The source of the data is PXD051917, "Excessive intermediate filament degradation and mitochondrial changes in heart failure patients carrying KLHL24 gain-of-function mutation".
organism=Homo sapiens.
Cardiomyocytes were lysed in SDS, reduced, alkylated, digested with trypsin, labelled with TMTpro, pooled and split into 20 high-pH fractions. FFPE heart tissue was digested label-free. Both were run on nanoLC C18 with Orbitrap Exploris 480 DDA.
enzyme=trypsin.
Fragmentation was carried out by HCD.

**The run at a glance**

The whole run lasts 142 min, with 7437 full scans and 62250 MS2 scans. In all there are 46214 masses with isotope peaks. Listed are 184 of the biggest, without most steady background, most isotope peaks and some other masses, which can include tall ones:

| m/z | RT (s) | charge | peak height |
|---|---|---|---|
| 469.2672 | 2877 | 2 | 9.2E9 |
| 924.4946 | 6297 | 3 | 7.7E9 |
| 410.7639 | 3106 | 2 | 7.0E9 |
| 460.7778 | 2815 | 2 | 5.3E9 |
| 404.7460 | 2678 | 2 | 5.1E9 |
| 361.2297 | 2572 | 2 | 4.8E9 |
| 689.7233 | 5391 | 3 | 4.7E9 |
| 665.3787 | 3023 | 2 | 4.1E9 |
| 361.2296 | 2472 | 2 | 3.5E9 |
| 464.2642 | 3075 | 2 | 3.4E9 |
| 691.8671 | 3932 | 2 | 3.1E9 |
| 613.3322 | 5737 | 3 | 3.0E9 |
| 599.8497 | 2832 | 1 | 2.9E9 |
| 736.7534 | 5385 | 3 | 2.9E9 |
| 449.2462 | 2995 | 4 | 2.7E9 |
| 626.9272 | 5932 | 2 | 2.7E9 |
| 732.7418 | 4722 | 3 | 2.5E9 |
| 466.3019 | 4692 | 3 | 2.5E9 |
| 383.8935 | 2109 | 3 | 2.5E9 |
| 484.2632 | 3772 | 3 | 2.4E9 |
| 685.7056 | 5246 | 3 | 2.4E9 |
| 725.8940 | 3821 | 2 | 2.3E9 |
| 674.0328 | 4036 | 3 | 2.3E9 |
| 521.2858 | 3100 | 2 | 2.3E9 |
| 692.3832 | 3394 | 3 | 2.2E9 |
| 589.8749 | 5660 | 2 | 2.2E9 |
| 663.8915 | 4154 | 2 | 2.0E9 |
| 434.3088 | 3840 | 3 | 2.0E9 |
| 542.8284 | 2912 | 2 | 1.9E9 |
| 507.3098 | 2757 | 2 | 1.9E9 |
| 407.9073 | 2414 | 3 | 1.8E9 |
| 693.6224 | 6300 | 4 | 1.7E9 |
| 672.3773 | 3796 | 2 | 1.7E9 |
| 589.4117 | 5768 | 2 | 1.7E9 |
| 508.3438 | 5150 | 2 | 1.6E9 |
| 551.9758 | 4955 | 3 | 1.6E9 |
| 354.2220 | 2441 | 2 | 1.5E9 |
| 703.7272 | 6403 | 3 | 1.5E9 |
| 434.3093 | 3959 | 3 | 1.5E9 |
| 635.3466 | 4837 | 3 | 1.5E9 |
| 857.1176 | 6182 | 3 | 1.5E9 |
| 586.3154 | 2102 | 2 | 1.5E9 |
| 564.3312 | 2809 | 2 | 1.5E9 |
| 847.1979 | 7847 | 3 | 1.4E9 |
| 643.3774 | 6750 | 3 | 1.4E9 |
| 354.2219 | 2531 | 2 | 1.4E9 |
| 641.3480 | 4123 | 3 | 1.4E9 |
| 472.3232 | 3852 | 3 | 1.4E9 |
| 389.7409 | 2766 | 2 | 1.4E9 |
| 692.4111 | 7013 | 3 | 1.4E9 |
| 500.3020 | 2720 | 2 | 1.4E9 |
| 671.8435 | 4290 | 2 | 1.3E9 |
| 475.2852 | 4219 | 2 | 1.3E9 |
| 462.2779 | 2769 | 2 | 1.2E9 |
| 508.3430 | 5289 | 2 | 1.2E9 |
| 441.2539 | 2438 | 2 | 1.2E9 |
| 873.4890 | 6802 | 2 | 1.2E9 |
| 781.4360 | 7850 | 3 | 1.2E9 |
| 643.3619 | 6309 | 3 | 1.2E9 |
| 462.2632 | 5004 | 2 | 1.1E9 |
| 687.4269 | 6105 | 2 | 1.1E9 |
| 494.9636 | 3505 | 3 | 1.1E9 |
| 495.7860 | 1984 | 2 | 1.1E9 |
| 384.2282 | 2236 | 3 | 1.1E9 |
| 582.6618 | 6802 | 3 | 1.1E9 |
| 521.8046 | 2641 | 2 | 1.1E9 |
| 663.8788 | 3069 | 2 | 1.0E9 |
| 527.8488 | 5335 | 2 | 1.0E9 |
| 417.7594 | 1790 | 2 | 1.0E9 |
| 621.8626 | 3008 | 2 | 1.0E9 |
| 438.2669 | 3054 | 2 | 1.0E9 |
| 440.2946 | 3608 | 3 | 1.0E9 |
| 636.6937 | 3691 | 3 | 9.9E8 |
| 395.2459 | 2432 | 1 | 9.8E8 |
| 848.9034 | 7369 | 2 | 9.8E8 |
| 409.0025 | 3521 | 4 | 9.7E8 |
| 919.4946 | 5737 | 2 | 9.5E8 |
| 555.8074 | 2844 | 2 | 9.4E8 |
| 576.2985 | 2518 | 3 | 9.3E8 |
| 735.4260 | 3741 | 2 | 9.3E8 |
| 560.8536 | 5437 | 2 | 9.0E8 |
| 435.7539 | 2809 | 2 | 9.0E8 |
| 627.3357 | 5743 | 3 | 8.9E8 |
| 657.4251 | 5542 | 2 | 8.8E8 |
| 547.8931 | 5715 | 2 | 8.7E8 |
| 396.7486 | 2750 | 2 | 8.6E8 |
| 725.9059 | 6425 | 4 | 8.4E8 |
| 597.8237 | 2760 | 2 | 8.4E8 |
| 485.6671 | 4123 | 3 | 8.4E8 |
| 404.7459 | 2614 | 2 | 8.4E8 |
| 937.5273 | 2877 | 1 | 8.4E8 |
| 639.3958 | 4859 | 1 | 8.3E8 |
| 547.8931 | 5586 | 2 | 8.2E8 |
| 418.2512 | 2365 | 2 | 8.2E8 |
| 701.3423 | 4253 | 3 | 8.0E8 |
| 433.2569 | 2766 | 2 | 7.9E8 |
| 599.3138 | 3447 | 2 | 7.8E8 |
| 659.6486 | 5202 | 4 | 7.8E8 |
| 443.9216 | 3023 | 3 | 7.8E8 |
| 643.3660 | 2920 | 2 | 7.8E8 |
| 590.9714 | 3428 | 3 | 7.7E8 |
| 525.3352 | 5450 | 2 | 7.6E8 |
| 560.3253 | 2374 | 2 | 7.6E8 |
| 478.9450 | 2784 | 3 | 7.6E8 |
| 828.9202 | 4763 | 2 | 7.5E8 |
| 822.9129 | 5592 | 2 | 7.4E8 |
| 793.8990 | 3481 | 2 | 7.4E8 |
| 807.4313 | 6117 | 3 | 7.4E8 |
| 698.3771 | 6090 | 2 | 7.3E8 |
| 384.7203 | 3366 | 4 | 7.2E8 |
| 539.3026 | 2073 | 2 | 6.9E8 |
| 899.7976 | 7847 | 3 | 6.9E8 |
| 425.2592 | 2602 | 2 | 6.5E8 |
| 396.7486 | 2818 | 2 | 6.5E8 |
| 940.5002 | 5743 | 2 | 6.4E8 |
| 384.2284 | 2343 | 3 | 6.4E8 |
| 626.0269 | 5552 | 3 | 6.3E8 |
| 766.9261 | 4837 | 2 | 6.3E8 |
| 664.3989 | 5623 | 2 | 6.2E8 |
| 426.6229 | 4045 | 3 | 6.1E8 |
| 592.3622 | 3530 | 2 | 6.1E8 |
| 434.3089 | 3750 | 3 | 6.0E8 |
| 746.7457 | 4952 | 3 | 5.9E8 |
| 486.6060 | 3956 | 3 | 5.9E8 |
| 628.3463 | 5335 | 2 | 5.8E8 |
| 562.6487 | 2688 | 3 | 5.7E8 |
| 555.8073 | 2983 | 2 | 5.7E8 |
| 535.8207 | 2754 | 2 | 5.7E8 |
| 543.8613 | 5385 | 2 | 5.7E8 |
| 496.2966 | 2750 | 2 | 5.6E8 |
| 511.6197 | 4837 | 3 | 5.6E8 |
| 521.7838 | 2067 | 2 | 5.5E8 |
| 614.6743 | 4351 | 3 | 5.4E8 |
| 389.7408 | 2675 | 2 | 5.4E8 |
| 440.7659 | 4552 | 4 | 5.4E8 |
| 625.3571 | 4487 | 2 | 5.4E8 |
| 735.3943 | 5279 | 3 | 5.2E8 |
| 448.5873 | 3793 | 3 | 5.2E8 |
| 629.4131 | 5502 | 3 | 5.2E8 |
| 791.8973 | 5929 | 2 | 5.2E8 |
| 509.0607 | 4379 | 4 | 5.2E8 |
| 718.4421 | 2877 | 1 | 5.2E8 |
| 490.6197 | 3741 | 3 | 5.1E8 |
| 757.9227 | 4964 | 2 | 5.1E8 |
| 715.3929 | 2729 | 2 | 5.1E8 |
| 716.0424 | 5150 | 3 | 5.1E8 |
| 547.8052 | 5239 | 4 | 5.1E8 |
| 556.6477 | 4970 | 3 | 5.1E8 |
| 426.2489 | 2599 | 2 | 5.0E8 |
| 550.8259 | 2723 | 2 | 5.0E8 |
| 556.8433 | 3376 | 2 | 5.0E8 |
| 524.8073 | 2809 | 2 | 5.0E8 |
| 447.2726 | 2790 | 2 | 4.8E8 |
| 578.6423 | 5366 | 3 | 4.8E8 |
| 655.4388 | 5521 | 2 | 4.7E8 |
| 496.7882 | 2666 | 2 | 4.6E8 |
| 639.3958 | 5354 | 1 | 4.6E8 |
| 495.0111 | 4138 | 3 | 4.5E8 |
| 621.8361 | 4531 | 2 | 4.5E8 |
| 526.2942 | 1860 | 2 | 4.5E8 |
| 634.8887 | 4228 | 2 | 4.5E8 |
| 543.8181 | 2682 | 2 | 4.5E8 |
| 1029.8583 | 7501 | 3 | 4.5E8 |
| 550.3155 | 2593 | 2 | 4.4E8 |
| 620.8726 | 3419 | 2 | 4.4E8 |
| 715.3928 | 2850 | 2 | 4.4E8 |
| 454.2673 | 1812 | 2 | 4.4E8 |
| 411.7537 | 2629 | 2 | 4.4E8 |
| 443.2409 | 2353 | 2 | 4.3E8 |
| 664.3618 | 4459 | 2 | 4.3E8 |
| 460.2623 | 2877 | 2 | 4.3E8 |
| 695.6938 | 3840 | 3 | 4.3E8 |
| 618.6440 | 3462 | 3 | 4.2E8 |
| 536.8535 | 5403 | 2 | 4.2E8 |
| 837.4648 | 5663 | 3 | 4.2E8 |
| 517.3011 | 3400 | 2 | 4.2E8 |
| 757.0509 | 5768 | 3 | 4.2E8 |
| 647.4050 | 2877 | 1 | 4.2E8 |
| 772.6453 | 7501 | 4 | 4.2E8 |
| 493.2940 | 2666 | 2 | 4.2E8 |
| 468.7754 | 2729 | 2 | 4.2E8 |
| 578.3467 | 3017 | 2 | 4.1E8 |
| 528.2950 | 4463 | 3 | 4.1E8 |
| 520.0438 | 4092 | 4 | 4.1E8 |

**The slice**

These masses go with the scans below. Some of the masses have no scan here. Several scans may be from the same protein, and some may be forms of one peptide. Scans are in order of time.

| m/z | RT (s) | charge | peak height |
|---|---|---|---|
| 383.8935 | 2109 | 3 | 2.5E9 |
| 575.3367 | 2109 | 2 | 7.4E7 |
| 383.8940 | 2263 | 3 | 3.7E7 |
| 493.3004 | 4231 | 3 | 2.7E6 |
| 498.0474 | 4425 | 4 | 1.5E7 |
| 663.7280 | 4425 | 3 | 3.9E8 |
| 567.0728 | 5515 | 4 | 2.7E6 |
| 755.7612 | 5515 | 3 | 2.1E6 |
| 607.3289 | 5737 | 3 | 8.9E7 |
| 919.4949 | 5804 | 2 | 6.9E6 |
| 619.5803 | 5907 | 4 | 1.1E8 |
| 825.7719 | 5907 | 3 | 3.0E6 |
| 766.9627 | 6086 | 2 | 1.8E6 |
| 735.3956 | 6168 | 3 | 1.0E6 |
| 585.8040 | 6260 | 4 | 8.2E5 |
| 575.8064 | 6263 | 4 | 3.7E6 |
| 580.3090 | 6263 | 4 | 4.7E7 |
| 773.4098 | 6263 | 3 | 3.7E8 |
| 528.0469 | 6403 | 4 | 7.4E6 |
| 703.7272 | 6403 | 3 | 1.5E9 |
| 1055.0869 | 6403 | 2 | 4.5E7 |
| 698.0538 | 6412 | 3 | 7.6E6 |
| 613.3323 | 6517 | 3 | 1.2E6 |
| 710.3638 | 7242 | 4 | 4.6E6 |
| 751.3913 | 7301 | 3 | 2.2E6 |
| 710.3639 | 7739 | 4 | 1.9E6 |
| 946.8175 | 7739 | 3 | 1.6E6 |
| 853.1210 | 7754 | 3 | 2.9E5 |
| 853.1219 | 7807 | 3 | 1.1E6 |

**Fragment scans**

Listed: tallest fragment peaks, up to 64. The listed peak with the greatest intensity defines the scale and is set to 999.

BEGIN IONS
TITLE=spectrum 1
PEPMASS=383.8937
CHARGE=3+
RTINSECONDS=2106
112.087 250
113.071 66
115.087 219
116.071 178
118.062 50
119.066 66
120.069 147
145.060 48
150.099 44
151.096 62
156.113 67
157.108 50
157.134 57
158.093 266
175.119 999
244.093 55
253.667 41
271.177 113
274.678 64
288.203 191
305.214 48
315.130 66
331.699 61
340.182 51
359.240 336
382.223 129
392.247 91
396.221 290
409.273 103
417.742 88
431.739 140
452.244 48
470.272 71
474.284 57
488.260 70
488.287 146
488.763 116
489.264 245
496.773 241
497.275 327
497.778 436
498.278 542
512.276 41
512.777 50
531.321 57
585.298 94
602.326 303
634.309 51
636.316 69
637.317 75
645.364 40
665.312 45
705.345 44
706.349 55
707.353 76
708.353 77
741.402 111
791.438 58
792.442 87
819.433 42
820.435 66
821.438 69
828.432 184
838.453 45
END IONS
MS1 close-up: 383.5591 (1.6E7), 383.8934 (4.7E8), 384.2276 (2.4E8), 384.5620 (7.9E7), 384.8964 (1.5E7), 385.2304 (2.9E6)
Best match: [TMTpro]-SRNEAIR
Reliability: tentative
Other candidates: [TMTpro]-SRNEALR - tentative
These differ only by I and L, which have the same mass.
Annotation under the best match: 175.119 [y1], 288.203 [y2], 359.240 [y3], 488.287 [y4], 602.326 [y5], 392.247 [b1], 274.678 [b2 2+], 331.699 [b3 2+], 791.438 [b4], 396.221 [b4 2+], 431.739 [b5 2+], 157.108 [y1-H2O], 158.093 [y1-NH3], 271.177 [y2-NH3], 470.272 [y4-H2O], 585.298 [y5-NH3], 741.402 [y6-NH3], 531.321 [b2-NH3], 645.364 [b3-NH3], 244.093 [int(NE)], 315.130 [int(NEA)], 112.087 [R-NH3 immonium], 305.214 [cleaved tag]

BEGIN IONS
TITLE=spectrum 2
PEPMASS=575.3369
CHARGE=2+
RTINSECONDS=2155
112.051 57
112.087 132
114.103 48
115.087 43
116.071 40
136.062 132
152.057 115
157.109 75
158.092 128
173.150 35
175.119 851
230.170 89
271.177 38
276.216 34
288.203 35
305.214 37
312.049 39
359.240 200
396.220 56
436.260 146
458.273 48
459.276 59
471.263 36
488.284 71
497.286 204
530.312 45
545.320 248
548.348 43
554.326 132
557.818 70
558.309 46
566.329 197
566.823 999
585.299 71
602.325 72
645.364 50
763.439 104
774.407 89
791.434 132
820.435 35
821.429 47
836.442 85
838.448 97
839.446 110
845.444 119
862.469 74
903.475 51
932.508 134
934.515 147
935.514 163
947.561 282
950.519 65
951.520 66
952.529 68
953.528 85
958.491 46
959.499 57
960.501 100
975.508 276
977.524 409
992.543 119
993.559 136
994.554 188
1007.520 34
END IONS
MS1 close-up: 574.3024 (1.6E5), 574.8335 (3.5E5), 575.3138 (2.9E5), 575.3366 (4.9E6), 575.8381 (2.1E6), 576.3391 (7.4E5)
Best match: [TMTpro]-SRNEAIR
Reliability: tentative
Other candidates: [TMTpro]-SRNEALR - tentative
These differ only by I and L, which have the same mass.
Annotation under the best match: 175.119 [y1], 288.203 [y2], 359.240 [y3], 488.284 [y4], 602.325 [y5], 548.348 [b2], 791.434 [b4], 396.220 [b4 2+], 862.469 [b5], 157.109 [y1-H2O], 158.092 [y1-NH3], 271.177 [y2-NH3], 585.299 [y5-NH3], 645.364 [b3-NH3], 774.407 [b4-NH3], 845.444 [b5-NH3], 763.439 [a4], 566.329 [prec-H2O 2+], 566.823 [prec-NH3 2+], 112.087 [R-NH3 immonium], 305.214 [cleaved tag]

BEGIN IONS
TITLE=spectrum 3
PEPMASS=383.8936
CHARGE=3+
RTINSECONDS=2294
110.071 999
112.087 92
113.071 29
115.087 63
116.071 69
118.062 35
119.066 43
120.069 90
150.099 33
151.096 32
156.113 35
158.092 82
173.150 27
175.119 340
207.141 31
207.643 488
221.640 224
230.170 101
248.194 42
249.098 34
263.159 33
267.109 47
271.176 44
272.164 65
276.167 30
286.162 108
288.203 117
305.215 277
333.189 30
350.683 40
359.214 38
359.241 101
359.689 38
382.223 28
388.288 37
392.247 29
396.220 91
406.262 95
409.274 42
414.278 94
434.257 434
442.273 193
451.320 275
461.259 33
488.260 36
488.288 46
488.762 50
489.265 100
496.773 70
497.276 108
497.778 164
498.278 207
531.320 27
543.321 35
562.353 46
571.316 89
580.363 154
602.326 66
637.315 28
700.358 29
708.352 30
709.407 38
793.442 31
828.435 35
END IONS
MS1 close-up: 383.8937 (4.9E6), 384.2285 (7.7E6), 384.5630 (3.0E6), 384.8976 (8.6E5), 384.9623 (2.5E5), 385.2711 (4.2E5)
Best match: [TMTpro]-SRNEAIR
Reliability: tentative
Other candidates: [TMTpro]-SRNEALR - tentative
These differ only by I and L, which have the same mass.
Annotation under the best match: 175.119 [y1], 288.203 [y2], 359.241 [y3], 488.288 [y4], 602.326 [y5], 392.247 [b1], 396.220 [b4 2+], 158.092 [y1-NH3], 271.176 [y2-NH3], 531.320 [b2-NH3], 112.087 [R-NH3 immonium], 305.215 [cleaved tag]

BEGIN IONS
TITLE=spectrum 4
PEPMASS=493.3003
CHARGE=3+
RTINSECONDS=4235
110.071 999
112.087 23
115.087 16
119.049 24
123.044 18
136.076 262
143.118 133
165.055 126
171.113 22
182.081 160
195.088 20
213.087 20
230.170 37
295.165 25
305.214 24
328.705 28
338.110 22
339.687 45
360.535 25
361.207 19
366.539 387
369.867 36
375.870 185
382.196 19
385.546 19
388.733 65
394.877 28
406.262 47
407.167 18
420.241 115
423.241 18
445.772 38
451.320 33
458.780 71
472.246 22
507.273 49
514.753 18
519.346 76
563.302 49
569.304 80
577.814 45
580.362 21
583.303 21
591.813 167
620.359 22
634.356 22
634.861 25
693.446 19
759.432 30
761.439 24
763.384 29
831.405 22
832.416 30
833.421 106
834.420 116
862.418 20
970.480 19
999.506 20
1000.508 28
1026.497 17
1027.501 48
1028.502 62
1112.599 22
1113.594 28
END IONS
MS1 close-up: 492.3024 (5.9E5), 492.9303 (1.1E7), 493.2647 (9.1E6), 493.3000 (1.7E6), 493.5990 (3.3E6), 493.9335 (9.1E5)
Best match: [TMTpro]-TIHELEK[TMTpro]
Reliability: good
Annotation: 451.320 [y1], 580.362 [y2], 693.446 [y3], 406.262 [b1], 519.346 [b2], 328.705 [b3 2+], 110.071 [H immonium], 305.214 [cleaved tag]

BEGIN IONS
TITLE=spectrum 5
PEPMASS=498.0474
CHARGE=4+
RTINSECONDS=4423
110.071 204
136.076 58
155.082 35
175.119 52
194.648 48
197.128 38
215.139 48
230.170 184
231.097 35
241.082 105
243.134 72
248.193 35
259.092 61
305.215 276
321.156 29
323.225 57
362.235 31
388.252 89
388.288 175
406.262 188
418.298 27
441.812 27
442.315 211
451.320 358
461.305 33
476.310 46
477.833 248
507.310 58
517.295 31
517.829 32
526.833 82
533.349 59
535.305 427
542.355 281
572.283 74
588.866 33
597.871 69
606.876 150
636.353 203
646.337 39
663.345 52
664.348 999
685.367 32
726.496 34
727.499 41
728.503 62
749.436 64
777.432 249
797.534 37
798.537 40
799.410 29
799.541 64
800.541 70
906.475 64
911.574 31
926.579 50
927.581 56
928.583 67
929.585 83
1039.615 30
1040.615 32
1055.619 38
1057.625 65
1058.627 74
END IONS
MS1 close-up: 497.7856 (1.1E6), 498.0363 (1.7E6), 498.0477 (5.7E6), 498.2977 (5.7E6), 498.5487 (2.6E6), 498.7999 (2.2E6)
Best match: [TMTpro]-TEELEEAK[TMTpro]K[TMTpro]
Reliability: firm
Annotation: 451.320 [y1], 442.315 [y2 2+], 477.833 [y3 2+], 542.355 [y4 2+], 606.876 [y5 2+], 406.262 [b1], 535.305 [b2], 664.348 [b3], 777.432 [b4], 906.475 [b5], 533.349 [y4-H2O 2+], 597.871 [y5-H2O 2+], 517.295 [b2-H2O], 646.337 [b3-H2O], 507.310 [a2], 636.353 [a3], 749.436 [a4], 215.139 [int(EL-CO)], 231.097 [int(EE-CO)], 241.082 [int(EE-H2O)], 243.134 [int(EL)], 259.092 [int(EE)], 305.215 [cleaved tag]

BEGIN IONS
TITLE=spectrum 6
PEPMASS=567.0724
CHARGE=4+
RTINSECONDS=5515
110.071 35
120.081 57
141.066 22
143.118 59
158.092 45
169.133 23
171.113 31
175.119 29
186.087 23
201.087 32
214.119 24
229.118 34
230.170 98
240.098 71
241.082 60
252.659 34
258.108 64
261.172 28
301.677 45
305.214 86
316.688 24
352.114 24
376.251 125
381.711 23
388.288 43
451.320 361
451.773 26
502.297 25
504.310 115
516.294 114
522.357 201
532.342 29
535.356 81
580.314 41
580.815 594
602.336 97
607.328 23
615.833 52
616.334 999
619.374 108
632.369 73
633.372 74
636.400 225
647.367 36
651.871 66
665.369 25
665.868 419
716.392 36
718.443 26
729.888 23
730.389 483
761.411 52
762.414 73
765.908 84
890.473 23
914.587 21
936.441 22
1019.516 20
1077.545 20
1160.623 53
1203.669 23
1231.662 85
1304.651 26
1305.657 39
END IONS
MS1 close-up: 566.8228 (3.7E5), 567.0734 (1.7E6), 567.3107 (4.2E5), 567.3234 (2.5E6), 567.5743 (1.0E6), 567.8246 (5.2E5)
Best match: [TMTpro]-RLQEAEEAVEAVNAK[TMTpro]
Reliability: firm
Annotation: 451.320 [y1], 522.357 [y2], 636.400 [y3], 451.773 [b5 2+], 516.294 [b6 2+], 1160.623 [b7], 580.815 [b7 2+], 1231.662 [b8], 616.334 [b8 2+], 665.868 [b9 2+], 730.389 [b10 2+], 765.908 [b11 2+], 619.374 [y3-NH3], 718.443 [y4-NH3], 607.328 [b8-H2O 2+], 1203.669 [a8], 143.118 [int(AV-CO)], 158.092 [int(NA-CO)], 171.113 [int(AV)], 186.087 [int(NA)], 201.087 [int(EA)], 214.119 [int(VN)], 229.118 [int(VE)], 240.098 [int(QE-H2O)], 258.108 [int(QE)], 305.214 [cleaved tag]

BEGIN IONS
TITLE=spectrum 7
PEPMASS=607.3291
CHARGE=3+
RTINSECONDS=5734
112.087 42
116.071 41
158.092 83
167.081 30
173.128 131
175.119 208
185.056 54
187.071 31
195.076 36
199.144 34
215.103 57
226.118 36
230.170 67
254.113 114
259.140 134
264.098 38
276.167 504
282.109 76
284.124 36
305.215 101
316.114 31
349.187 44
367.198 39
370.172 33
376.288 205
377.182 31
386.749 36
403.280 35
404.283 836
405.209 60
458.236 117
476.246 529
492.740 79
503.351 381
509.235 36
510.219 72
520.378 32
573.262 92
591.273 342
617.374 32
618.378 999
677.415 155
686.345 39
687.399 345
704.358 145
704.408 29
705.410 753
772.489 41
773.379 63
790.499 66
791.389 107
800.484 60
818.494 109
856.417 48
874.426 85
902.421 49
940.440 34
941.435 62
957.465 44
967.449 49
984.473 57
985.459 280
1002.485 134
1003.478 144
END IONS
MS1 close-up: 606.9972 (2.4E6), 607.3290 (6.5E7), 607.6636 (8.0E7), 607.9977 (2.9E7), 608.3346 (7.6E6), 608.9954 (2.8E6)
Best match: [TMTpro]-VVDSLQT[Dehydrated]SLDAETR
Reliability: fair
Other candidates: [TMTpro]-VVDSLQTS[Dehydrated]LDAETR - speculative
Too few site-determining ions to place the modification firmly.
Annotation under the best match: 175.119 [y1], 276.167 [y2], 405.209 [y3], 476.246 [y4], 591.273 [y5], 704.358 [y6], 791.389 [y7], 874.426 [y8], 1002.485 [y9], 404.283 [b1], 503.351 [b2], 618.378 [b3], 705.410 [b4], 818.494 [b5], 158.092 [y1-NH3], 259.140 [y2-NH3], 458.236 [y4-H2O], 573.262 [y5-H2O], 686.345 [y6-H2O], 773.379 [y7-H2O], 856.417 [y8-H2O], 984.473 [y9-H2O], 985.459 [y9-NH3], 492.740 [y9-H2O 2+], 687.399 [b4-H2O], 800.484 [b5-H2O], 376.288 [a1], 677.415 [a4], 790.499 [a5], 187.071 [int(DA)], 215.103 [int(VD)], 316.114 [int(DAE)], 112.087 [R-NH3 immonium], 305.215 [cleaved tag]

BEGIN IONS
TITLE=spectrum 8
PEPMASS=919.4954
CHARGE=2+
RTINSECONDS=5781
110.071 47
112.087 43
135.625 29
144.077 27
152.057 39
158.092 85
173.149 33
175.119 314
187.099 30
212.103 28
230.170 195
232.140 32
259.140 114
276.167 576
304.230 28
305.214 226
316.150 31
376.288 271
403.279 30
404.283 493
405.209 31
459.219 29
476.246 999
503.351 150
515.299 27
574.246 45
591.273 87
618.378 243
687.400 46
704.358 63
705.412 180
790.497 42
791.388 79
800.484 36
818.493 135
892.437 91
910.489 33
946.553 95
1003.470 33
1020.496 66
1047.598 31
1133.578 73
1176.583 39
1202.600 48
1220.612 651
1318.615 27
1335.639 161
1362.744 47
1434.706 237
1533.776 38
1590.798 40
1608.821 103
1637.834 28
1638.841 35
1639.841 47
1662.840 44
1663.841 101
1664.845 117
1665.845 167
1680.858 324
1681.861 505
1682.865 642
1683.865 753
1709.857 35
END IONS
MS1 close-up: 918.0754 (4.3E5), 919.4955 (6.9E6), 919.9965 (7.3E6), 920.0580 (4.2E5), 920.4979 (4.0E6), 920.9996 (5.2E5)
Best match: [TMTpro]-VVDSLQTSLDAETR
Reliability: firm
Annotation: 175.119 [y1], 276.167 [y2], 405.209 [y3], 476.246 [y4], 591.273 [y5], 704.358 [y6], 791.388 [y7], 892.437 [y8], 1020.496 [y9], 1133.578 [y10], 1220.612 [y11], 1335.639 [y12], 1434.706 [y13], 404.283 [b1], 503.351 [b2], 618.378 [b3], 705.412 [b4], 818.493 [b5], 946.553 [b6], 1047.598 [b7], 1362.744 [b10], 158.092 [y1-NH3], 259.140 [y2-NH3], 459.219 [y4-NH3], 574.246 [y5-NH3], 1003.470 [y9-NH3], 1202.600 [y11-H2O], 1318.615 [y12-NH3], 687.400 [b4-H2O], 800.484 [b5-H2O], 376.288 [a1], 790.497 [a5], 910.489 [prec-H2O 2+], 316.150 [int(DSL)], 112.087 [R-NH3 immonium], 305.214 [cleaved tag]

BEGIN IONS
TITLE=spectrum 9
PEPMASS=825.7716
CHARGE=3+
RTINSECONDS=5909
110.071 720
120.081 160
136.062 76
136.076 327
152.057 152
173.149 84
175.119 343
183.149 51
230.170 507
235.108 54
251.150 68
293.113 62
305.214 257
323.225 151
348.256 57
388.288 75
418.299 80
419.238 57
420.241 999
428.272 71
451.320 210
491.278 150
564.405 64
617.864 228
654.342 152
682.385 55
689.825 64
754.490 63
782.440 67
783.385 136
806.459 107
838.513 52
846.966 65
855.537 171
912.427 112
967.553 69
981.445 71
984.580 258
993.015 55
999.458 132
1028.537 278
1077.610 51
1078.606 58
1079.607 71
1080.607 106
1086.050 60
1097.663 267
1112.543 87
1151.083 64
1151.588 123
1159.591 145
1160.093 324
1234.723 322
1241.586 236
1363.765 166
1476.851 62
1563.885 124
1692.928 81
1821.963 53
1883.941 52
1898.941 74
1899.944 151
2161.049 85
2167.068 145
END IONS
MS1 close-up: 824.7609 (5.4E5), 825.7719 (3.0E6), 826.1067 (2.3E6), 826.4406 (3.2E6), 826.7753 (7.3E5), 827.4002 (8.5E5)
Best match: [TMTpro]-N[Deamidated]AYEESLEHLETFK[TMTpro]R
Reliability: firm
Annotation: 175.119 [y1], 754.490 [y3], 855.537 [y4], 428.272 [y4 2+], 984.580 [y5], 1097.663 [y6], 1234.723 [y7], 617.864 [y7 2+], 1363.765 [y8], 682.385 [y8 2+], 1476.851 [y9], 1563.885 [y10], 782.440 [y10 2+], 1692.928 [y11], 846.966 [y11 2+], 1821.963 [y12], 993.015 [y13 2+], 1028.537 [y14 2+], 420.241 [b1], 491.278 [b2], 654.342 [b3], 783.385 [b4], 912.427 [b5], 999.458 [b6], 1112.543 [b7], 1241.586 [b8], 689.825 [b9 2+], 838.513 [y4-NH3], 967.553 [y5-NH3], 981.445 [b6-H2O], 235.108 [int(AY)], 251.150 [int(HL)], 293.113 [int(YE)], 110.071 [H immonium], 120.081 [F immonium], 136.076 [Y immonium], 305.214 [cleaved tag]

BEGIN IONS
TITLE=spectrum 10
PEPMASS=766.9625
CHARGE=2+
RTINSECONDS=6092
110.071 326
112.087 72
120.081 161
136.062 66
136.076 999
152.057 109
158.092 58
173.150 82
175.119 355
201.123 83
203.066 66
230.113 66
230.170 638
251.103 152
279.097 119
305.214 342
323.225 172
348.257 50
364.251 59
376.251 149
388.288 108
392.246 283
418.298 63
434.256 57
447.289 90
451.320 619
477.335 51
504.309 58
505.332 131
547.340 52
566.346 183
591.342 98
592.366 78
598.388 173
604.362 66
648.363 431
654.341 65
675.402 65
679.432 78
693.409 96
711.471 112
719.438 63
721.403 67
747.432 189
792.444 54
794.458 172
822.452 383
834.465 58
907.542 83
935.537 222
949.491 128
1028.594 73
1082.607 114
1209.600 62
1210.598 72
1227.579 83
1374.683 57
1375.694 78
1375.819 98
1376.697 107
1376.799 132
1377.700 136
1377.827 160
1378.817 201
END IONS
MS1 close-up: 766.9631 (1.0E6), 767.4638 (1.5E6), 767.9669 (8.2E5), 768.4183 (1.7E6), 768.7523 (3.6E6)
Best match: [TMTpro]-SLSTELFK[TMTpro]
Reliability: firm
Annotation: 451.320 [y1], 598.388 [y2], 711.471 [y3], 1028.594 [y6], 392.246 [b1], 505.332 [b2], 592.366 [b3], 693.409 [b4], 822.452 [b5], 935.537 [b6], 1082.607 [b7], 675.402 [b4-H2O], 364.251 [a1], 477.335 [a2], 794.458 [a5], 907.542 [a6], 120.081 [F immonium], 305.214 [cleaved tag]

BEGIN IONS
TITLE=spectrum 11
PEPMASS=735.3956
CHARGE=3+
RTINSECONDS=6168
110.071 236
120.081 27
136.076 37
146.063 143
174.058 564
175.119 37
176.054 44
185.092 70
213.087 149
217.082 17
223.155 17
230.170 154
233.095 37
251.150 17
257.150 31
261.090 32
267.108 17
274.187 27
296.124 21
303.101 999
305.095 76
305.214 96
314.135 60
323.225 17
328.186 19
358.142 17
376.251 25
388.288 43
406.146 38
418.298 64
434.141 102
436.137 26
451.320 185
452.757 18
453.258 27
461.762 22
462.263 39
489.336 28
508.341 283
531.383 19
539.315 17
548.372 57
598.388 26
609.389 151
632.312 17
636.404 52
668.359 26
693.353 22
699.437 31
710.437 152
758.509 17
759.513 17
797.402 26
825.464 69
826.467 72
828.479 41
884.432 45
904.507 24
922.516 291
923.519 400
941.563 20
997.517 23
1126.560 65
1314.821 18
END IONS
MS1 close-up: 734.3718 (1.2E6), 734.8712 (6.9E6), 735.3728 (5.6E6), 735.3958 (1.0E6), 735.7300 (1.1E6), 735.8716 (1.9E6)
Best match: [TMTpro]-AYEESLEHLETFK[TMTpro]
Reliability: firm
Annotation: 451.320 [y1], 598.388 [y2], 699.437 [y3], 828.479 [y4], 941.563 [y5], 376.251 [b1], 539.315 [b2], 668.359 [b3], 797.402 [b4], 884.432 [b5], 997.517 [b6], 1126.560 [b7], 632.312 [b8 2+], 110.071 [H immonium], 120.081 [F immonium], 136.076 [Y immonium], 305.214 [cleaved tag]

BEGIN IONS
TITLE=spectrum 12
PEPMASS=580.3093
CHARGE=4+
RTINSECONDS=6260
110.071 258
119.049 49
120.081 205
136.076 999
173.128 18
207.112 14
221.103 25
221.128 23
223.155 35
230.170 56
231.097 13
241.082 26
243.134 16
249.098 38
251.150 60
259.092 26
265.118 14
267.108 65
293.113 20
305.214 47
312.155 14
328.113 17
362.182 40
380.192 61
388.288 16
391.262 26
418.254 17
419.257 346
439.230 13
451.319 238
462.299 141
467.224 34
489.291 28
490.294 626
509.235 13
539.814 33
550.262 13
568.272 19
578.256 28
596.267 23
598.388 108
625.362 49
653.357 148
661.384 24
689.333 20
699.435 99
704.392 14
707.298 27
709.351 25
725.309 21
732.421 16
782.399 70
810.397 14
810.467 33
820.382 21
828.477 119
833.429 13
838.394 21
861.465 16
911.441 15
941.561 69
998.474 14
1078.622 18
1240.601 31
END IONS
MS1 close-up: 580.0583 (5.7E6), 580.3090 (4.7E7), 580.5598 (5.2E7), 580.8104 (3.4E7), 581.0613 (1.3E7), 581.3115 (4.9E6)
Compared with scan 11, this peptide measures about 114.04 Da heavier. Recurring here: that scan's y1, y2, y3, y4 and y5. Shifted by that mass: scan 11's b1 to 490.294 (b2 here), b2 to 653.357 (b3 here), b3 to 782.399 (b4 here), b4 to 911.441 (b5 here), b5 to 998.474 (b6 here).
Best match: [TMTpro]-NAYEESLEHLETFK[TMTpro]
Reliability: firm
Annotation: 451.319 [y1], 598.388 [y2], 699.435 [y3], 828.477 [y4], 941.561 [y5], 1078.622 [y6], 539.814 [y6 2+], 704.392 [y9 2+], 833.429 [y11 2+], 419.257 [b1], 490.294 [b2], 653.357 [b3], 782.399 [b4], 911.441 [b5], 998.474 [b6], 1240.601 [b8], 689.333 [b9 2+], 810.397 [b11 2+], 810.467 [y4-H2O], 391.262 [a1], 462.299 [a2], 625.362 [a3], 223.155 [int(HL-CO)], 231.097 [int(ET)], 241.082 [int(EE-H2O)], 243.134 [int(LE)], 249.098 [int(EH-H2O)], 251.150 [int(HL)], 259.092 [int(EE)], 265.118 [int(YE-CO)], 267.108 [int(EH)], 293.113 [int(YE)], 362.182 [int(LEH-H2O)], 380.192 [int(LEH)], 467.224 [int(SLEH)], 509.235 [int(EHLE)], 110.071 [H immonium], 120.081 [F immonium], 136.076 [Y immonium], 305.214 [cleaved tag]

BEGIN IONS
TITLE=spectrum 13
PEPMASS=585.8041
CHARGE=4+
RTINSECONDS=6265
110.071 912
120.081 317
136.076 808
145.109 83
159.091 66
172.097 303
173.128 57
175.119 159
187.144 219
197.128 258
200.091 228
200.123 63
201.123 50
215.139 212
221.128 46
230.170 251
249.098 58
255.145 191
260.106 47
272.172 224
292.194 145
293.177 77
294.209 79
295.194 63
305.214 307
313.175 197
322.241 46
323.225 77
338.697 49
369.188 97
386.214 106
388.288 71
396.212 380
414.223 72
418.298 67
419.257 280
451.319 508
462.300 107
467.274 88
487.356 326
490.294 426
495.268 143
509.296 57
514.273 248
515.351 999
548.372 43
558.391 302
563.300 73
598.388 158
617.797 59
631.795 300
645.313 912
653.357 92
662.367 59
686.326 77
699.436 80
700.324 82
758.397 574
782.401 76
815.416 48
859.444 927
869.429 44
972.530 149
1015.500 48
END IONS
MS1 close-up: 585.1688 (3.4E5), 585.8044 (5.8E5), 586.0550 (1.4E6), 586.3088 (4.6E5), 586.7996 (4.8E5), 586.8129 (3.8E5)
Compared with scan 12, the neutral mass is about 21.98 Da heavier. The peaks in common include that scan's b1, b2, b3, b4, y1, y2 and y3. Moved by the same mass, divided by the ion's charge: scan 12's b9 2+ to 700.324.
Best match: [TMTpro]-NAYEESLEHLETFK[TMTpro], carrying a sodium ion in place of a proton (+21.982 Da) at an undetermined site
Reliability: good
Annotation: 451.319 [y1], 598.388 [y2], 699.436 [y3], 419.257 [b1], 490.294 [b2], 653.357 [b3], 782.401 [b4], 700.324 [b9 2+], 462.300 [a2], 110.071 [H immonium], 120.081 [F immonium], 136.076 [Y immonium], 305.214 [cleaved tag]

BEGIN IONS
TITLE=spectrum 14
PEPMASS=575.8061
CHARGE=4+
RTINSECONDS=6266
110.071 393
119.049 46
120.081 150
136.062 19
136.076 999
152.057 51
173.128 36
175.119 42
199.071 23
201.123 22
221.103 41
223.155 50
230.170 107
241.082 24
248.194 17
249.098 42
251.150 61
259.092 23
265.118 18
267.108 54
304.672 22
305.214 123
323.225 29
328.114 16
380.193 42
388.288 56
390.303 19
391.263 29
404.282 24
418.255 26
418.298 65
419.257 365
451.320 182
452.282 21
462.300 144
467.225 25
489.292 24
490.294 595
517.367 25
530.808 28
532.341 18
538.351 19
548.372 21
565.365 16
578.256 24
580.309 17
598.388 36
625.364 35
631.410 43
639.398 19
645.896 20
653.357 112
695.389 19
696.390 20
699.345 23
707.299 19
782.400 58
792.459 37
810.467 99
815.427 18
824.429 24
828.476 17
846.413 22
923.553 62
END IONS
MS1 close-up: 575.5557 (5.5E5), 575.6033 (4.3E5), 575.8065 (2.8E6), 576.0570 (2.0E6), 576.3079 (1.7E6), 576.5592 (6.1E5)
Relative to scan 12, the neutral mass is about 18.01 Da lighter. Recurring here: that scan's b1, b2, b3, b4, y1 and y2. Moved by the same mass, divided by the ion's charge: that scan's y4 to 810.467, y5 to 923.553, y6 2+ to 530.808, y9 2+ to 695.389, y11 2+ to 824.429.
Best match: [TMTpro]-NAYEESLEHLET[Dehydrated]FK[TMTpro]
Reliability: fair
Other candidates: [TMTpro]-NAYEESLEHLE[Dehydrated]TFK[TMTpro] - speculative
Too few site-determining ions to place the modification firmly.
Annotation under the best match: 451.320 [y1], 598.388 [y2], 810.467 [y4], 923.553 [y5], 530.808 [y6 2+], 695.389 [y9 2+], 824.429 [y11 2+], 419.257 [b1], 490.294 [b2], 653.357 [b3], 782.400 [b4], 792.459 [y4-H2O], 815.427 [y11-H2O 2+], 391.263 [a1], 462.300 [a2], 625.364 [a3], 173.128 [int(SL-CO)], 201.123 [int(SL)], 223.155 [int(HL-CO)], 241.082 [int(EE-H2O)], 249.098 [int(EH-H2O)], 251.150 [int(HL)], 259.092 [int(EE)], 267.108 [int(EH)], 380.193 [int(LEH)], 467.225 [int(SLEH)], 110.071 [H immonium], 120.081 [F immonium], 136.076 [Y immonium], 305.214 [cleaved tag]

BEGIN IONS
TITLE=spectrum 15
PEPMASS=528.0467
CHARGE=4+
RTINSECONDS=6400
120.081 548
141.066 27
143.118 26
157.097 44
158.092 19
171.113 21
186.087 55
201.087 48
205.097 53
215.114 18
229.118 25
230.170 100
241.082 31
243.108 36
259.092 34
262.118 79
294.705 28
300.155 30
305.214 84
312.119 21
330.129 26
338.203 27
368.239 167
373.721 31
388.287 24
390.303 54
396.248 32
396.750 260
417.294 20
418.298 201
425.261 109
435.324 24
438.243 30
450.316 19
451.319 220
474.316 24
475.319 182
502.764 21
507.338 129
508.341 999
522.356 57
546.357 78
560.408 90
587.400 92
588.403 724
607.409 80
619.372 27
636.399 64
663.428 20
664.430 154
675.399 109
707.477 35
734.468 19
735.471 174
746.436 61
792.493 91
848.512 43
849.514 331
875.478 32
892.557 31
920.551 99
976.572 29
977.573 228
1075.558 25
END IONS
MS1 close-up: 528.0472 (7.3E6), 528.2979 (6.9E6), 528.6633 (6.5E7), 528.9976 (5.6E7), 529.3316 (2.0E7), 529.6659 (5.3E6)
Relative to scan 6, this peptide measures about 156.10 Da lighter. Shared peaks include scan 6's y1, y2 and y3. Shifted by that mass: scan 6's b8 to 1075.558 (b7 here).
Best match: [TMTpro]-LQEAEEAVEAVNAK[TMTpro]
Reliability: firm
Annotation: 451.319 [y1], 522.356 [y2], 636.399 [y3], 735.471 [y4], 368.239 [y4 2+], 418.298 [b1], 546.357 [b2], 675.399 [b3], 746.436 [b4], 875.478 [b5], 1075.558 [b7], 619.372 [y3-NH3], 390.303 [a1], 305.214 [cleaved tag]

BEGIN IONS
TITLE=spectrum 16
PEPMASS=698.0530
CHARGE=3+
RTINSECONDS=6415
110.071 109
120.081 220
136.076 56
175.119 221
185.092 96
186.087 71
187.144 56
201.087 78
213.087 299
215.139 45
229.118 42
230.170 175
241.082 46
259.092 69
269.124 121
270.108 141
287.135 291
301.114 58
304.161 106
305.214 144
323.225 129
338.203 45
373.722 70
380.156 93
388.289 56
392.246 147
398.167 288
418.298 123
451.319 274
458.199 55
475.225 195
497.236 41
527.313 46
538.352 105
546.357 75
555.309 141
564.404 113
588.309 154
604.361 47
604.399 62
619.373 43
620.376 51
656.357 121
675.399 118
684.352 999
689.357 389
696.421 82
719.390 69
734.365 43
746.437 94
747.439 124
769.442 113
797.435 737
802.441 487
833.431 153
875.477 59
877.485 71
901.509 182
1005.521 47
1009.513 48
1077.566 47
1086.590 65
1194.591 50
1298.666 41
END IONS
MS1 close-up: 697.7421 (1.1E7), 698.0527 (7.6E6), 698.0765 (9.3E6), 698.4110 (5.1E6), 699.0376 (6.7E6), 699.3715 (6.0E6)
Best match: [TMTpro]-LQEAEEAVEAVN[Ammonia-loss]AK[TMTpro]
Reliability: speculative
Annotation: 451.319 [y1], 619.373 [y3], 418.298 [b1], 546.357 [b2], 675.399 [b3], 746.437 [b4], 875.477 [b5], 305.214 [cleaved tag]

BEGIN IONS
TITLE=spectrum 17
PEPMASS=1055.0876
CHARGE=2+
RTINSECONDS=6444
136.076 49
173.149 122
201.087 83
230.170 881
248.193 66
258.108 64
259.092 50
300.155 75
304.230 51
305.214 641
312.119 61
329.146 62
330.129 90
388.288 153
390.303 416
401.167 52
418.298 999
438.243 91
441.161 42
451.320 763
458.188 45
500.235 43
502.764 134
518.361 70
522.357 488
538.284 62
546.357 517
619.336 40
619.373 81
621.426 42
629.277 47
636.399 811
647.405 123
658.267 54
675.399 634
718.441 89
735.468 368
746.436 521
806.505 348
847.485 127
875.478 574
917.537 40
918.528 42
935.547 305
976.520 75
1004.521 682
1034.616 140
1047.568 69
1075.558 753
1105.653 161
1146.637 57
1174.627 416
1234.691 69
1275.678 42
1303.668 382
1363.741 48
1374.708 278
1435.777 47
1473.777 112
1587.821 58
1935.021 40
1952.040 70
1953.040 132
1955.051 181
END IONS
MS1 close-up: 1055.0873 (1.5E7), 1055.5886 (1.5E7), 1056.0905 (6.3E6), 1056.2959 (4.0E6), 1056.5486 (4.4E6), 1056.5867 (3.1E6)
The same neutral mass as scan 15, at another charge. The peaks in common include scan 15's b3, b4, b5, b7, y1, y2, y3 and y4.
Best match: [TMTpro]-LQEAEEAVEAVNAK[TMTpro]
Reliability: firm
Annotation: 451.320 [y1], 522.357 [y2], 636.399 [y3], 735.468 [y4], 806.505 [y5], 935.547 [y6], 1034.616 [y7], 1105.653 [y8], 1234.691 [y9], 1363.741 [y10], 418.298 [b1], 546.357 [b2], 675.399 [b3], 746.436 [b4], 875.478 [b5], 1004.521 [b6], 1075.558 [b7], 1174.627 [b8], 1303.668 [b9], 1374.708 [b10], 1473.777 [b11], 1587.821 [b12], 619.373 [y3-NH3], 718.441 [y4-NH3], 917.537 [y6-H2O], 918.528 [y6-NH3], 390.303 [a1], 518.361 [a2], 647.405 [a3], 847.485 [a5], 976.520 [a6], 1047.568 [a7], 1146.637 [a8], 1275.678 [a9], 201.087 [int(EA)], 258.108 [int(QE)], 259.092 [int(EE)], 300.155 [int(EAV)], 312.119 [int(EAE-H2O)], 329.146 [int(QEA)], 330.129 [int(EAE)], 401.167 [int(AEEA)], 458.188 [int(QEAE)], 305.214 [cleaved tag]

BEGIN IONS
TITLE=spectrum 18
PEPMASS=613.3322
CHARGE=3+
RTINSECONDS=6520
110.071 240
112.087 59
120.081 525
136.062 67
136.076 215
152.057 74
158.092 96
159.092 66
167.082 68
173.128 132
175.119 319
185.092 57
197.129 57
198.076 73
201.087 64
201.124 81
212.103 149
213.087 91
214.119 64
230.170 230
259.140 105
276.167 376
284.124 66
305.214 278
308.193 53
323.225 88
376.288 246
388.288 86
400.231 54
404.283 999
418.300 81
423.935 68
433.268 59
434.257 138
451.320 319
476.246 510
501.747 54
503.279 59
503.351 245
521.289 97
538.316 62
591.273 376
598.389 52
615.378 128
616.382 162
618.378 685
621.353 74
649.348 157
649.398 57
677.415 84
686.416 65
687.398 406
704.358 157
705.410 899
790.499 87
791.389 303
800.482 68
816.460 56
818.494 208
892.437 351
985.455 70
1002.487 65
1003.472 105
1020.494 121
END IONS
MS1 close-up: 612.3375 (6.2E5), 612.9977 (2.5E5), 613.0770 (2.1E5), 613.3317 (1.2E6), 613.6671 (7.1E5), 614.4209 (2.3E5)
The same neutral mass as scan 8, in a different charge state, but 12 min later. Recurring here: scan 8's y1, y2, y4, y5, y6, y7, y8 and y9.
Best match: [TMTpro]-VVDSLQTSLDAETR
Reliability: firm
Annotation: 175.119 [y1], 276.167 [y2], 476.246 [y4], 591.273 [y5], 704.358 [y6], 791.389 [y7], 892.437 [y8], 1020.494 [y9], 404.283 [b1], 503.351 [b2], 618.378 [b3], 705.410 [b4], 818.494 [b5], 158.092 [y1-NH3], 259.140 [y2-NH3], 1002.487 [y9-H2O], 1003.472 [y9-NH3], 501.747 [y9-H2O 2+], 687.398 [b4-H2O], 800.482 [b5-H2O], 376.288 [a1], 677.415 [a4], 790.499 [a5], 173.128 [int(SL-CO)], 201.087 [int(AE)], 201.124 [int(SL)], 112.087 [R-NH3 immonium], 305.214 [cleaved tag]

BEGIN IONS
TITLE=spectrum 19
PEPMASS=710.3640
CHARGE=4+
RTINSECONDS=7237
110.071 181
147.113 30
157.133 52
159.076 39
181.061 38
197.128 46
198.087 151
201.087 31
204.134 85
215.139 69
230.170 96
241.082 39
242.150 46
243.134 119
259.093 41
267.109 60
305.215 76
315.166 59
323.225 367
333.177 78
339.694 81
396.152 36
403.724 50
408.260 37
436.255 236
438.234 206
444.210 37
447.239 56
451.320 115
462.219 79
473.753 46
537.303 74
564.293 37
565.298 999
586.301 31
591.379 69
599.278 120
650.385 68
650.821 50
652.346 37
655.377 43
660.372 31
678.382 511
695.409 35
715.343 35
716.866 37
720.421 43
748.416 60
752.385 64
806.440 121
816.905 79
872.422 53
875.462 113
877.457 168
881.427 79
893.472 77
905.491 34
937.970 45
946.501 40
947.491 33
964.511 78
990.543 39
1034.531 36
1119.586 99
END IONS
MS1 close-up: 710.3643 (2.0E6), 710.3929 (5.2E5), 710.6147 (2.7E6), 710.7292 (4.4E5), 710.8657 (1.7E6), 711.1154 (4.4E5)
Best match: [TMTpro]-MELQSALEEAEASLEHEEGK[TMTpro]
Reliability: firm
Annotation: 451.320 [y1], 652.346 [y9 2+], 716.866 [y10 2+], 752.385 [y11 2+], 816.905 [y12 2+], 881.427 [y13 2+], 937.970 [y14 2+], 436.255 [b1], 565.298 [b2], 678.382 [b3], 806.440 [b4], 893.472 [b5], 964.511 [b6], 748.416 [y4-H2O], 872.422 [y13-H2O 2+], 660.372 [b3-H2O], 875.462 [b5-H2O], 946.501 [b6-H2O], 947.491 [b6-NH3], 408.260 [a1], 537.303 [a2], 650.385 [a3], 159.076 [int(SA)], 201.087 [int(EA)], 215.139 [int(EL-CO)], 241.082 [int(EE-H2O)], 242.150 [int(LQ)], 243.134 [int(EL)], 259.093 [int(EE)], 267.109 [int(EH)], 396.152 [int(EHE)], 110.071 [H immonium], 305.215 [cleaved tag]
Further peaks fit a co-eluting peptide: [TMTpro]-TLNDELEIIEGM[Oxidation]K[TMTpro], 3+, precursor 710.39. Ions: 655.377 [y3], 877.457 [b5], 990.543 [b6], 1119.586 [b7]

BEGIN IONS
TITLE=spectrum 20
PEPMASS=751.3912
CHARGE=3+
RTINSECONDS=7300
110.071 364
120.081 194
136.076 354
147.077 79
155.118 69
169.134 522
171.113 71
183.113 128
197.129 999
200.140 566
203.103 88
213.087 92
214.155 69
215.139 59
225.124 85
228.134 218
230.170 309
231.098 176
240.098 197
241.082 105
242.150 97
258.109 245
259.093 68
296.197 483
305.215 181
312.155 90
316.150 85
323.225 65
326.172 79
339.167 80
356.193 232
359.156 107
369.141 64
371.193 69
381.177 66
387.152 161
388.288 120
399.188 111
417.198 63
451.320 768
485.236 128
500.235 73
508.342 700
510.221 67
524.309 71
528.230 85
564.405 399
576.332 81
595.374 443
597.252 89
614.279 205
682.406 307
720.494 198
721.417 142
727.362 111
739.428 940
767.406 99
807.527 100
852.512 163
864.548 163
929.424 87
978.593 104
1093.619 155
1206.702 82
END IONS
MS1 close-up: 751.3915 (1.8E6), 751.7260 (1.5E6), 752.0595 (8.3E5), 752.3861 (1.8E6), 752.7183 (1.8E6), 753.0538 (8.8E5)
Best match: NLQEEISDLTEQLGSSGK[TMTpro]
Reliability: firm
Annotation: 451.320 [y1], 508.342 [y2], 595.374 [y3], 682.406 [y4], 739.428 [y5], 852.512 [y6], 228.134 [b2], 356.193 [b3], 485.236 [b4], 614.279 [b5], 727.362 [b6], 929.424 [b8], 721.417 [y5-H2O], 339.167 [b3-NH3], 597.252 [b5-NH3], 200.140 [a2], 316.150 [int(ISD)], 359.156 [int(TEQ)], 369.141 [int(QEE-H2O)], 371.193 [int(LQE)], 387.152 [int(QEE)], 417.198 [int(SDLT)], 500.235 [int(LQEE)], 305.215 [cleaved tag]

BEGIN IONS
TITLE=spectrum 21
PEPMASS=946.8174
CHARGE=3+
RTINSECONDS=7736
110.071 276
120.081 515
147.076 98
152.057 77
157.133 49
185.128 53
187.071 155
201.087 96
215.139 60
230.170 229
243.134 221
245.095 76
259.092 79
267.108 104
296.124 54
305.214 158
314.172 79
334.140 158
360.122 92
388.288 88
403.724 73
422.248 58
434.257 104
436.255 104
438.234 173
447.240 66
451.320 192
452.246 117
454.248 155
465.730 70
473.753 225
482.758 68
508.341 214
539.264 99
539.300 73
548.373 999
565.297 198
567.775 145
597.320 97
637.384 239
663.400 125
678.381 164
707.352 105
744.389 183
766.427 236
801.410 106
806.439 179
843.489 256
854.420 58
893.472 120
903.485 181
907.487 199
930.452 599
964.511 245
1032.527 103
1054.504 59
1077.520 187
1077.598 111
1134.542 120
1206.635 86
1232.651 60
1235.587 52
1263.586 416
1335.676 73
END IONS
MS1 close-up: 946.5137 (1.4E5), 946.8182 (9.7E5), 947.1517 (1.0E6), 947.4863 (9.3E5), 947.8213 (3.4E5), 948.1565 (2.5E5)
The same neutral mass as scan 19, in a different charge state, but 8 min later. The peaks in common include scan 19's b1, b2, b3, b4, b5, b6 and y1.
Best match: [TMTpro]-MELQSALEEAEASLEHEEGK[TMTpro]
Reliability: firm
Annotation: 451.320 [y1], 508.341 [y2], 637.384 [y3], 766.427 [y4], 903.485 [y5], 452.246 [y5 2+], 1032.527 [y6], 1232.651 [y8], 436.255 [b1], 565.297 [b2], 678.381 [b3], 806.439 [b4], 893.472 [b5], 964.511 [b6], 1077.598 [b7], 1206.635 [b8], 1335.676 [b9], 314.172 [int(ALE)], 110.071 [H immonium], 305.214 [cleaved tag]

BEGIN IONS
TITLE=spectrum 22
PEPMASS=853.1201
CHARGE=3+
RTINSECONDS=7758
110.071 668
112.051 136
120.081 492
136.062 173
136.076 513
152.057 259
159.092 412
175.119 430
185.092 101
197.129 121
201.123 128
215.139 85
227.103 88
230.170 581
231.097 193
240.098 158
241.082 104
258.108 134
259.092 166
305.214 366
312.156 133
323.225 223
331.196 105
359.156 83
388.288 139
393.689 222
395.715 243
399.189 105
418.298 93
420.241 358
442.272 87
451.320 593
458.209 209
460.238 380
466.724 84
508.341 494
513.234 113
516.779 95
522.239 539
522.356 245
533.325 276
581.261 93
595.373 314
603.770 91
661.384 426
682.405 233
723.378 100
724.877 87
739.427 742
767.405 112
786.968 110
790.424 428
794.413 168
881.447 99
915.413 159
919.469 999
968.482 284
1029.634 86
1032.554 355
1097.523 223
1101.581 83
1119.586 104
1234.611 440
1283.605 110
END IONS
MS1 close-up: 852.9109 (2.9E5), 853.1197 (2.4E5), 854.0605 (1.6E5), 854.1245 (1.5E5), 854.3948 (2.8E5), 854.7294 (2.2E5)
Against scan 20, this peptide measures about 305.19 Da heavier. Recurring here: that scan's y1, y2, y3, y4 and y5. Moved by the same mass: that scan's b2 to 533.325, b3 to 661.384, b4 to 790.424, b5 to 919.469, b6 to 1032.554.
Best match: [TMTpro]-N[Deamidated]LQEEISDLTEQLGSSGK[TMTpro]
Reliability: firm
Annotation: 451.320 [y1], 508.341 [y2], 595.373 [y3], 682.405 [y4], 739.427 [y5], 420.241 [b1], 533.325 [b2], 661.384 [b3], 790.424 [b4], 919.469 [b5], 1032.554 [b6], 1119.586 [b7], 1234.611 [b8], 1101.581 [b7-H2O], 359.156 [int(TEQ)], 305.214 [cleaved tag]

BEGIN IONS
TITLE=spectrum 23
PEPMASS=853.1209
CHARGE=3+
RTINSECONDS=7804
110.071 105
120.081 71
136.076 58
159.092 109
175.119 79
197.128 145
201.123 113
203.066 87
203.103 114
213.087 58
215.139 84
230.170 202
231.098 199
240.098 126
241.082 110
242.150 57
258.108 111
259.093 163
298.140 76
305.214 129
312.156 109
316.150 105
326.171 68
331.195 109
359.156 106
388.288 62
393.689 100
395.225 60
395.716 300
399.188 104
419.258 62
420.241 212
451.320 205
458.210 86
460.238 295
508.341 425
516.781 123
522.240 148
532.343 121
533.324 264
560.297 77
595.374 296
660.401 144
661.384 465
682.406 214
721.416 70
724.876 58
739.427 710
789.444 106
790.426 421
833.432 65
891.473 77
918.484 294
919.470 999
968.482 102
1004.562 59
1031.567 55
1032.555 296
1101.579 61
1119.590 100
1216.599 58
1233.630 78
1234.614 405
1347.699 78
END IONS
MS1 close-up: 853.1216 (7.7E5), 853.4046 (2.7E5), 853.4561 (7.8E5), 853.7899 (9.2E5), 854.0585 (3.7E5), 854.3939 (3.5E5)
The same precursor as scan 22. Shared peaks include that scan's b6, b7, b8, y1, y2, y3, y4 and y5.
Best match: [TMTpro]-N[Deamidated]LQEEISDLTEQLGSSGK[TMTpro]
Reliability: good
Annotation: 451.320 [y1], 508.341 [y2], 595.374 [y3], 682.406 [y4], 739.427 [y5], 420.241 [b1], 533.324 [b2], 661.384 [b3], 790.426 [b4], 919.470 [b5], 1032.555 [b6], 1119.590 [b7], 1234.614 [b8], 1347.699 [b9], 721.416 [y5-H2O], 1101.579 [b7-H2O], 1216.599 [b8-H2O], 891.473 [a5], 1004.562 [a6], 197.128 [int(LT-H2O)], 201.123 [int(IS)], 203.066 [int(SD)], 203.103 [int(TE-CO)], 213.087 [int(TE-H2O)], 215.139 [int(LT)], 231.098 [int(TE)], 240.098 [int(QE-H2O)], 241.082 [int(EE-H2O)], 242.150 [int(LQ)], 258.108 [int(QE)], 259.093 [int(EE)], 298.140 [int(ISD-H2O)], 316.150 [int(ISD)], 359.156 [int(TEQ)], 305.214 [cleaved tag]

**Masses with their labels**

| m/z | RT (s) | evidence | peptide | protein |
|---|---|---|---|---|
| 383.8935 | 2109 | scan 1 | [TMTpro]-SRNEAIR (I or L uncertain) | MYH7 (or a close relative) |
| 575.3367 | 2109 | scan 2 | [TMTpro]-SRNEAIR (I or L uncertain) | MYH7 (or a close relative) |
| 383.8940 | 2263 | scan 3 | [TMTpro]-SRNEAIR (I or L uncertain) | MYH7 (or a close relative) |
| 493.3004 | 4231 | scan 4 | [TMTpro]-TIHELEK[TMTpro] | MYH7 (or a close relative) |
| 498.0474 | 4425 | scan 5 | [TMTpro]-TEELEEAK[TMTpro]K[TMTpro] | MYH7 (or a close relative) |
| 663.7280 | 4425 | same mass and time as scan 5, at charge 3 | [TMTpro]-TEELEEAK[TMTpro]K[TMTpro] | MYH7 (or a close relative) |
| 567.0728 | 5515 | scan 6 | [TMTpro]-RLQEAEEAVEAVNAK[TMTpro] | MYH7 |
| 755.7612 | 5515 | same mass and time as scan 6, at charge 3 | [TMTpro]-RLQEAEEAVEAVNAK[TMTpro] | MYH7 |
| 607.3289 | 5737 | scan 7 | [TMTpro]-VVDSLQT[Dehydrated]SLDAETR (site uncertain) | MYH7 (or a close relative) |
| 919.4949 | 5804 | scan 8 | [TMTpro]-VVDSLQTSLDAETR | MYH7 (or a close relative) |
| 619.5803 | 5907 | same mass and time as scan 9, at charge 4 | [TMTpro]-N[Deamidated]AYEESLEHLETFK[TMTpro]R | MYH7 (or a close relative) |
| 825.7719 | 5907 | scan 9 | [TMTpro]-N[Deamidated]AYEESLEHLETFK[TMTpro]R | MYH7 (or a close relative) |
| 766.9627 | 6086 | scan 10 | [TMTpro]-SLSTELFK[TMTpro] | MYH7 (or a close relative) |
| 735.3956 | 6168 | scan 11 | [TMTpro]-AYEESLEHLETFK[TMTpro] | MYH7 (or a close relative) |
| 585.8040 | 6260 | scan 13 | [TMTpro]-NAYEESLEHLETFK[TMTpro] and a sodium ion in place of a proton (+21.982 Da), position not fixed by the fragments | MYH7 (or a close relative) |
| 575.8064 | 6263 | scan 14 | [TMTpro]-NAYEESLEHLET[Dehydrated]FK[TMTpro] (site uncertain) | MYH7 (or a close relative) |
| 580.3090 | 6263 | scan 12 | [TMTpro]-NAYEESLEHLETFK[TMTpro] | MYH7 (or a close relative) |
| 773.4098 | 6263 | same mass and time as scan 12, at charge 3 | [TMTpro]-NAYEESLEHLETFK[TMTpro] | MYH7 (or a close relative) |
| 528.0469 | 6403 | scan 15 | [TMTpro]-LQEAEEAVEAVNAK[TMTpro] | MYH7 |
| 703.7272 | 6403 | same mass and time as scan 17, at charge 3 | [TMTpro]-LQEAEEAVEAVNAK[TMTpro] | MYH7 |
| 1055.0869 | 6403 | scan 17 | [TMTpro]-LQEAEEAVEAVNAK[TMTpro] | MYH7 |
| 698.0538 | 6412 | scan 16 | [TMTpro]-LQEAEEAVEAVN[Ammonia-loss]AK[TMTpro] (only a guess) | MYH7, if the peptide is right |
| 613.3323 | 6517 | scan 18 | [TMTpro]-VVDSLQTSLDAETR | MYH7 (or a close relative) |
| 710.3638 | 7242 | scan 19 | [TMTpro]-MELQSALEEAEASLEHEEGK[TMTpro] | MYH7 |
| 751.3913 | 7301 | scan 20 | NLQEEISDLTEQLGSSGK[TMTpro] | MYH7 |
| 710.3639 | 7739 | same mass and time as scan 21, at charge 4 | [TMTpro]-MELQSALEEAEASLEHEEGK[TMTpro] | MYH7 |
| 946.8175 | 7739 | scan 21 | [TMTpro]-MELQSALEEAEASLEHEEGK[TMTpro] | MYH7 |
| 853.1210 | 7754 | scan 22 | [TMTpro]-N[Deamidated]LQEEISDLTEQLGSSGK[TMTpro] | MYH7 |
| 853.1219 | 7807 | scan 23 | [TMTpro]-N[Deamidated]LQEEISDLTEQLGSSGK[TMTpro] | MYH7 |

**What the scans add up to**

- Scans 1, 2, 3, 4, 5, 6, 7, 8, 9, 10, 11, 12, 13, 14, 15, 17, 18, 19, 20, 21, 22 and 23: 12 peptides of Myosin-7 (MYH7, P12883). These scans cover residues 1383-1391, 1396-1410, 1476-1483, 1486-1500, 1504-1528, 1538-1557 and 1593-1613 of its 1935 residues. 8 of the peptides could also come from a close relative. Scan 16 may belong here too.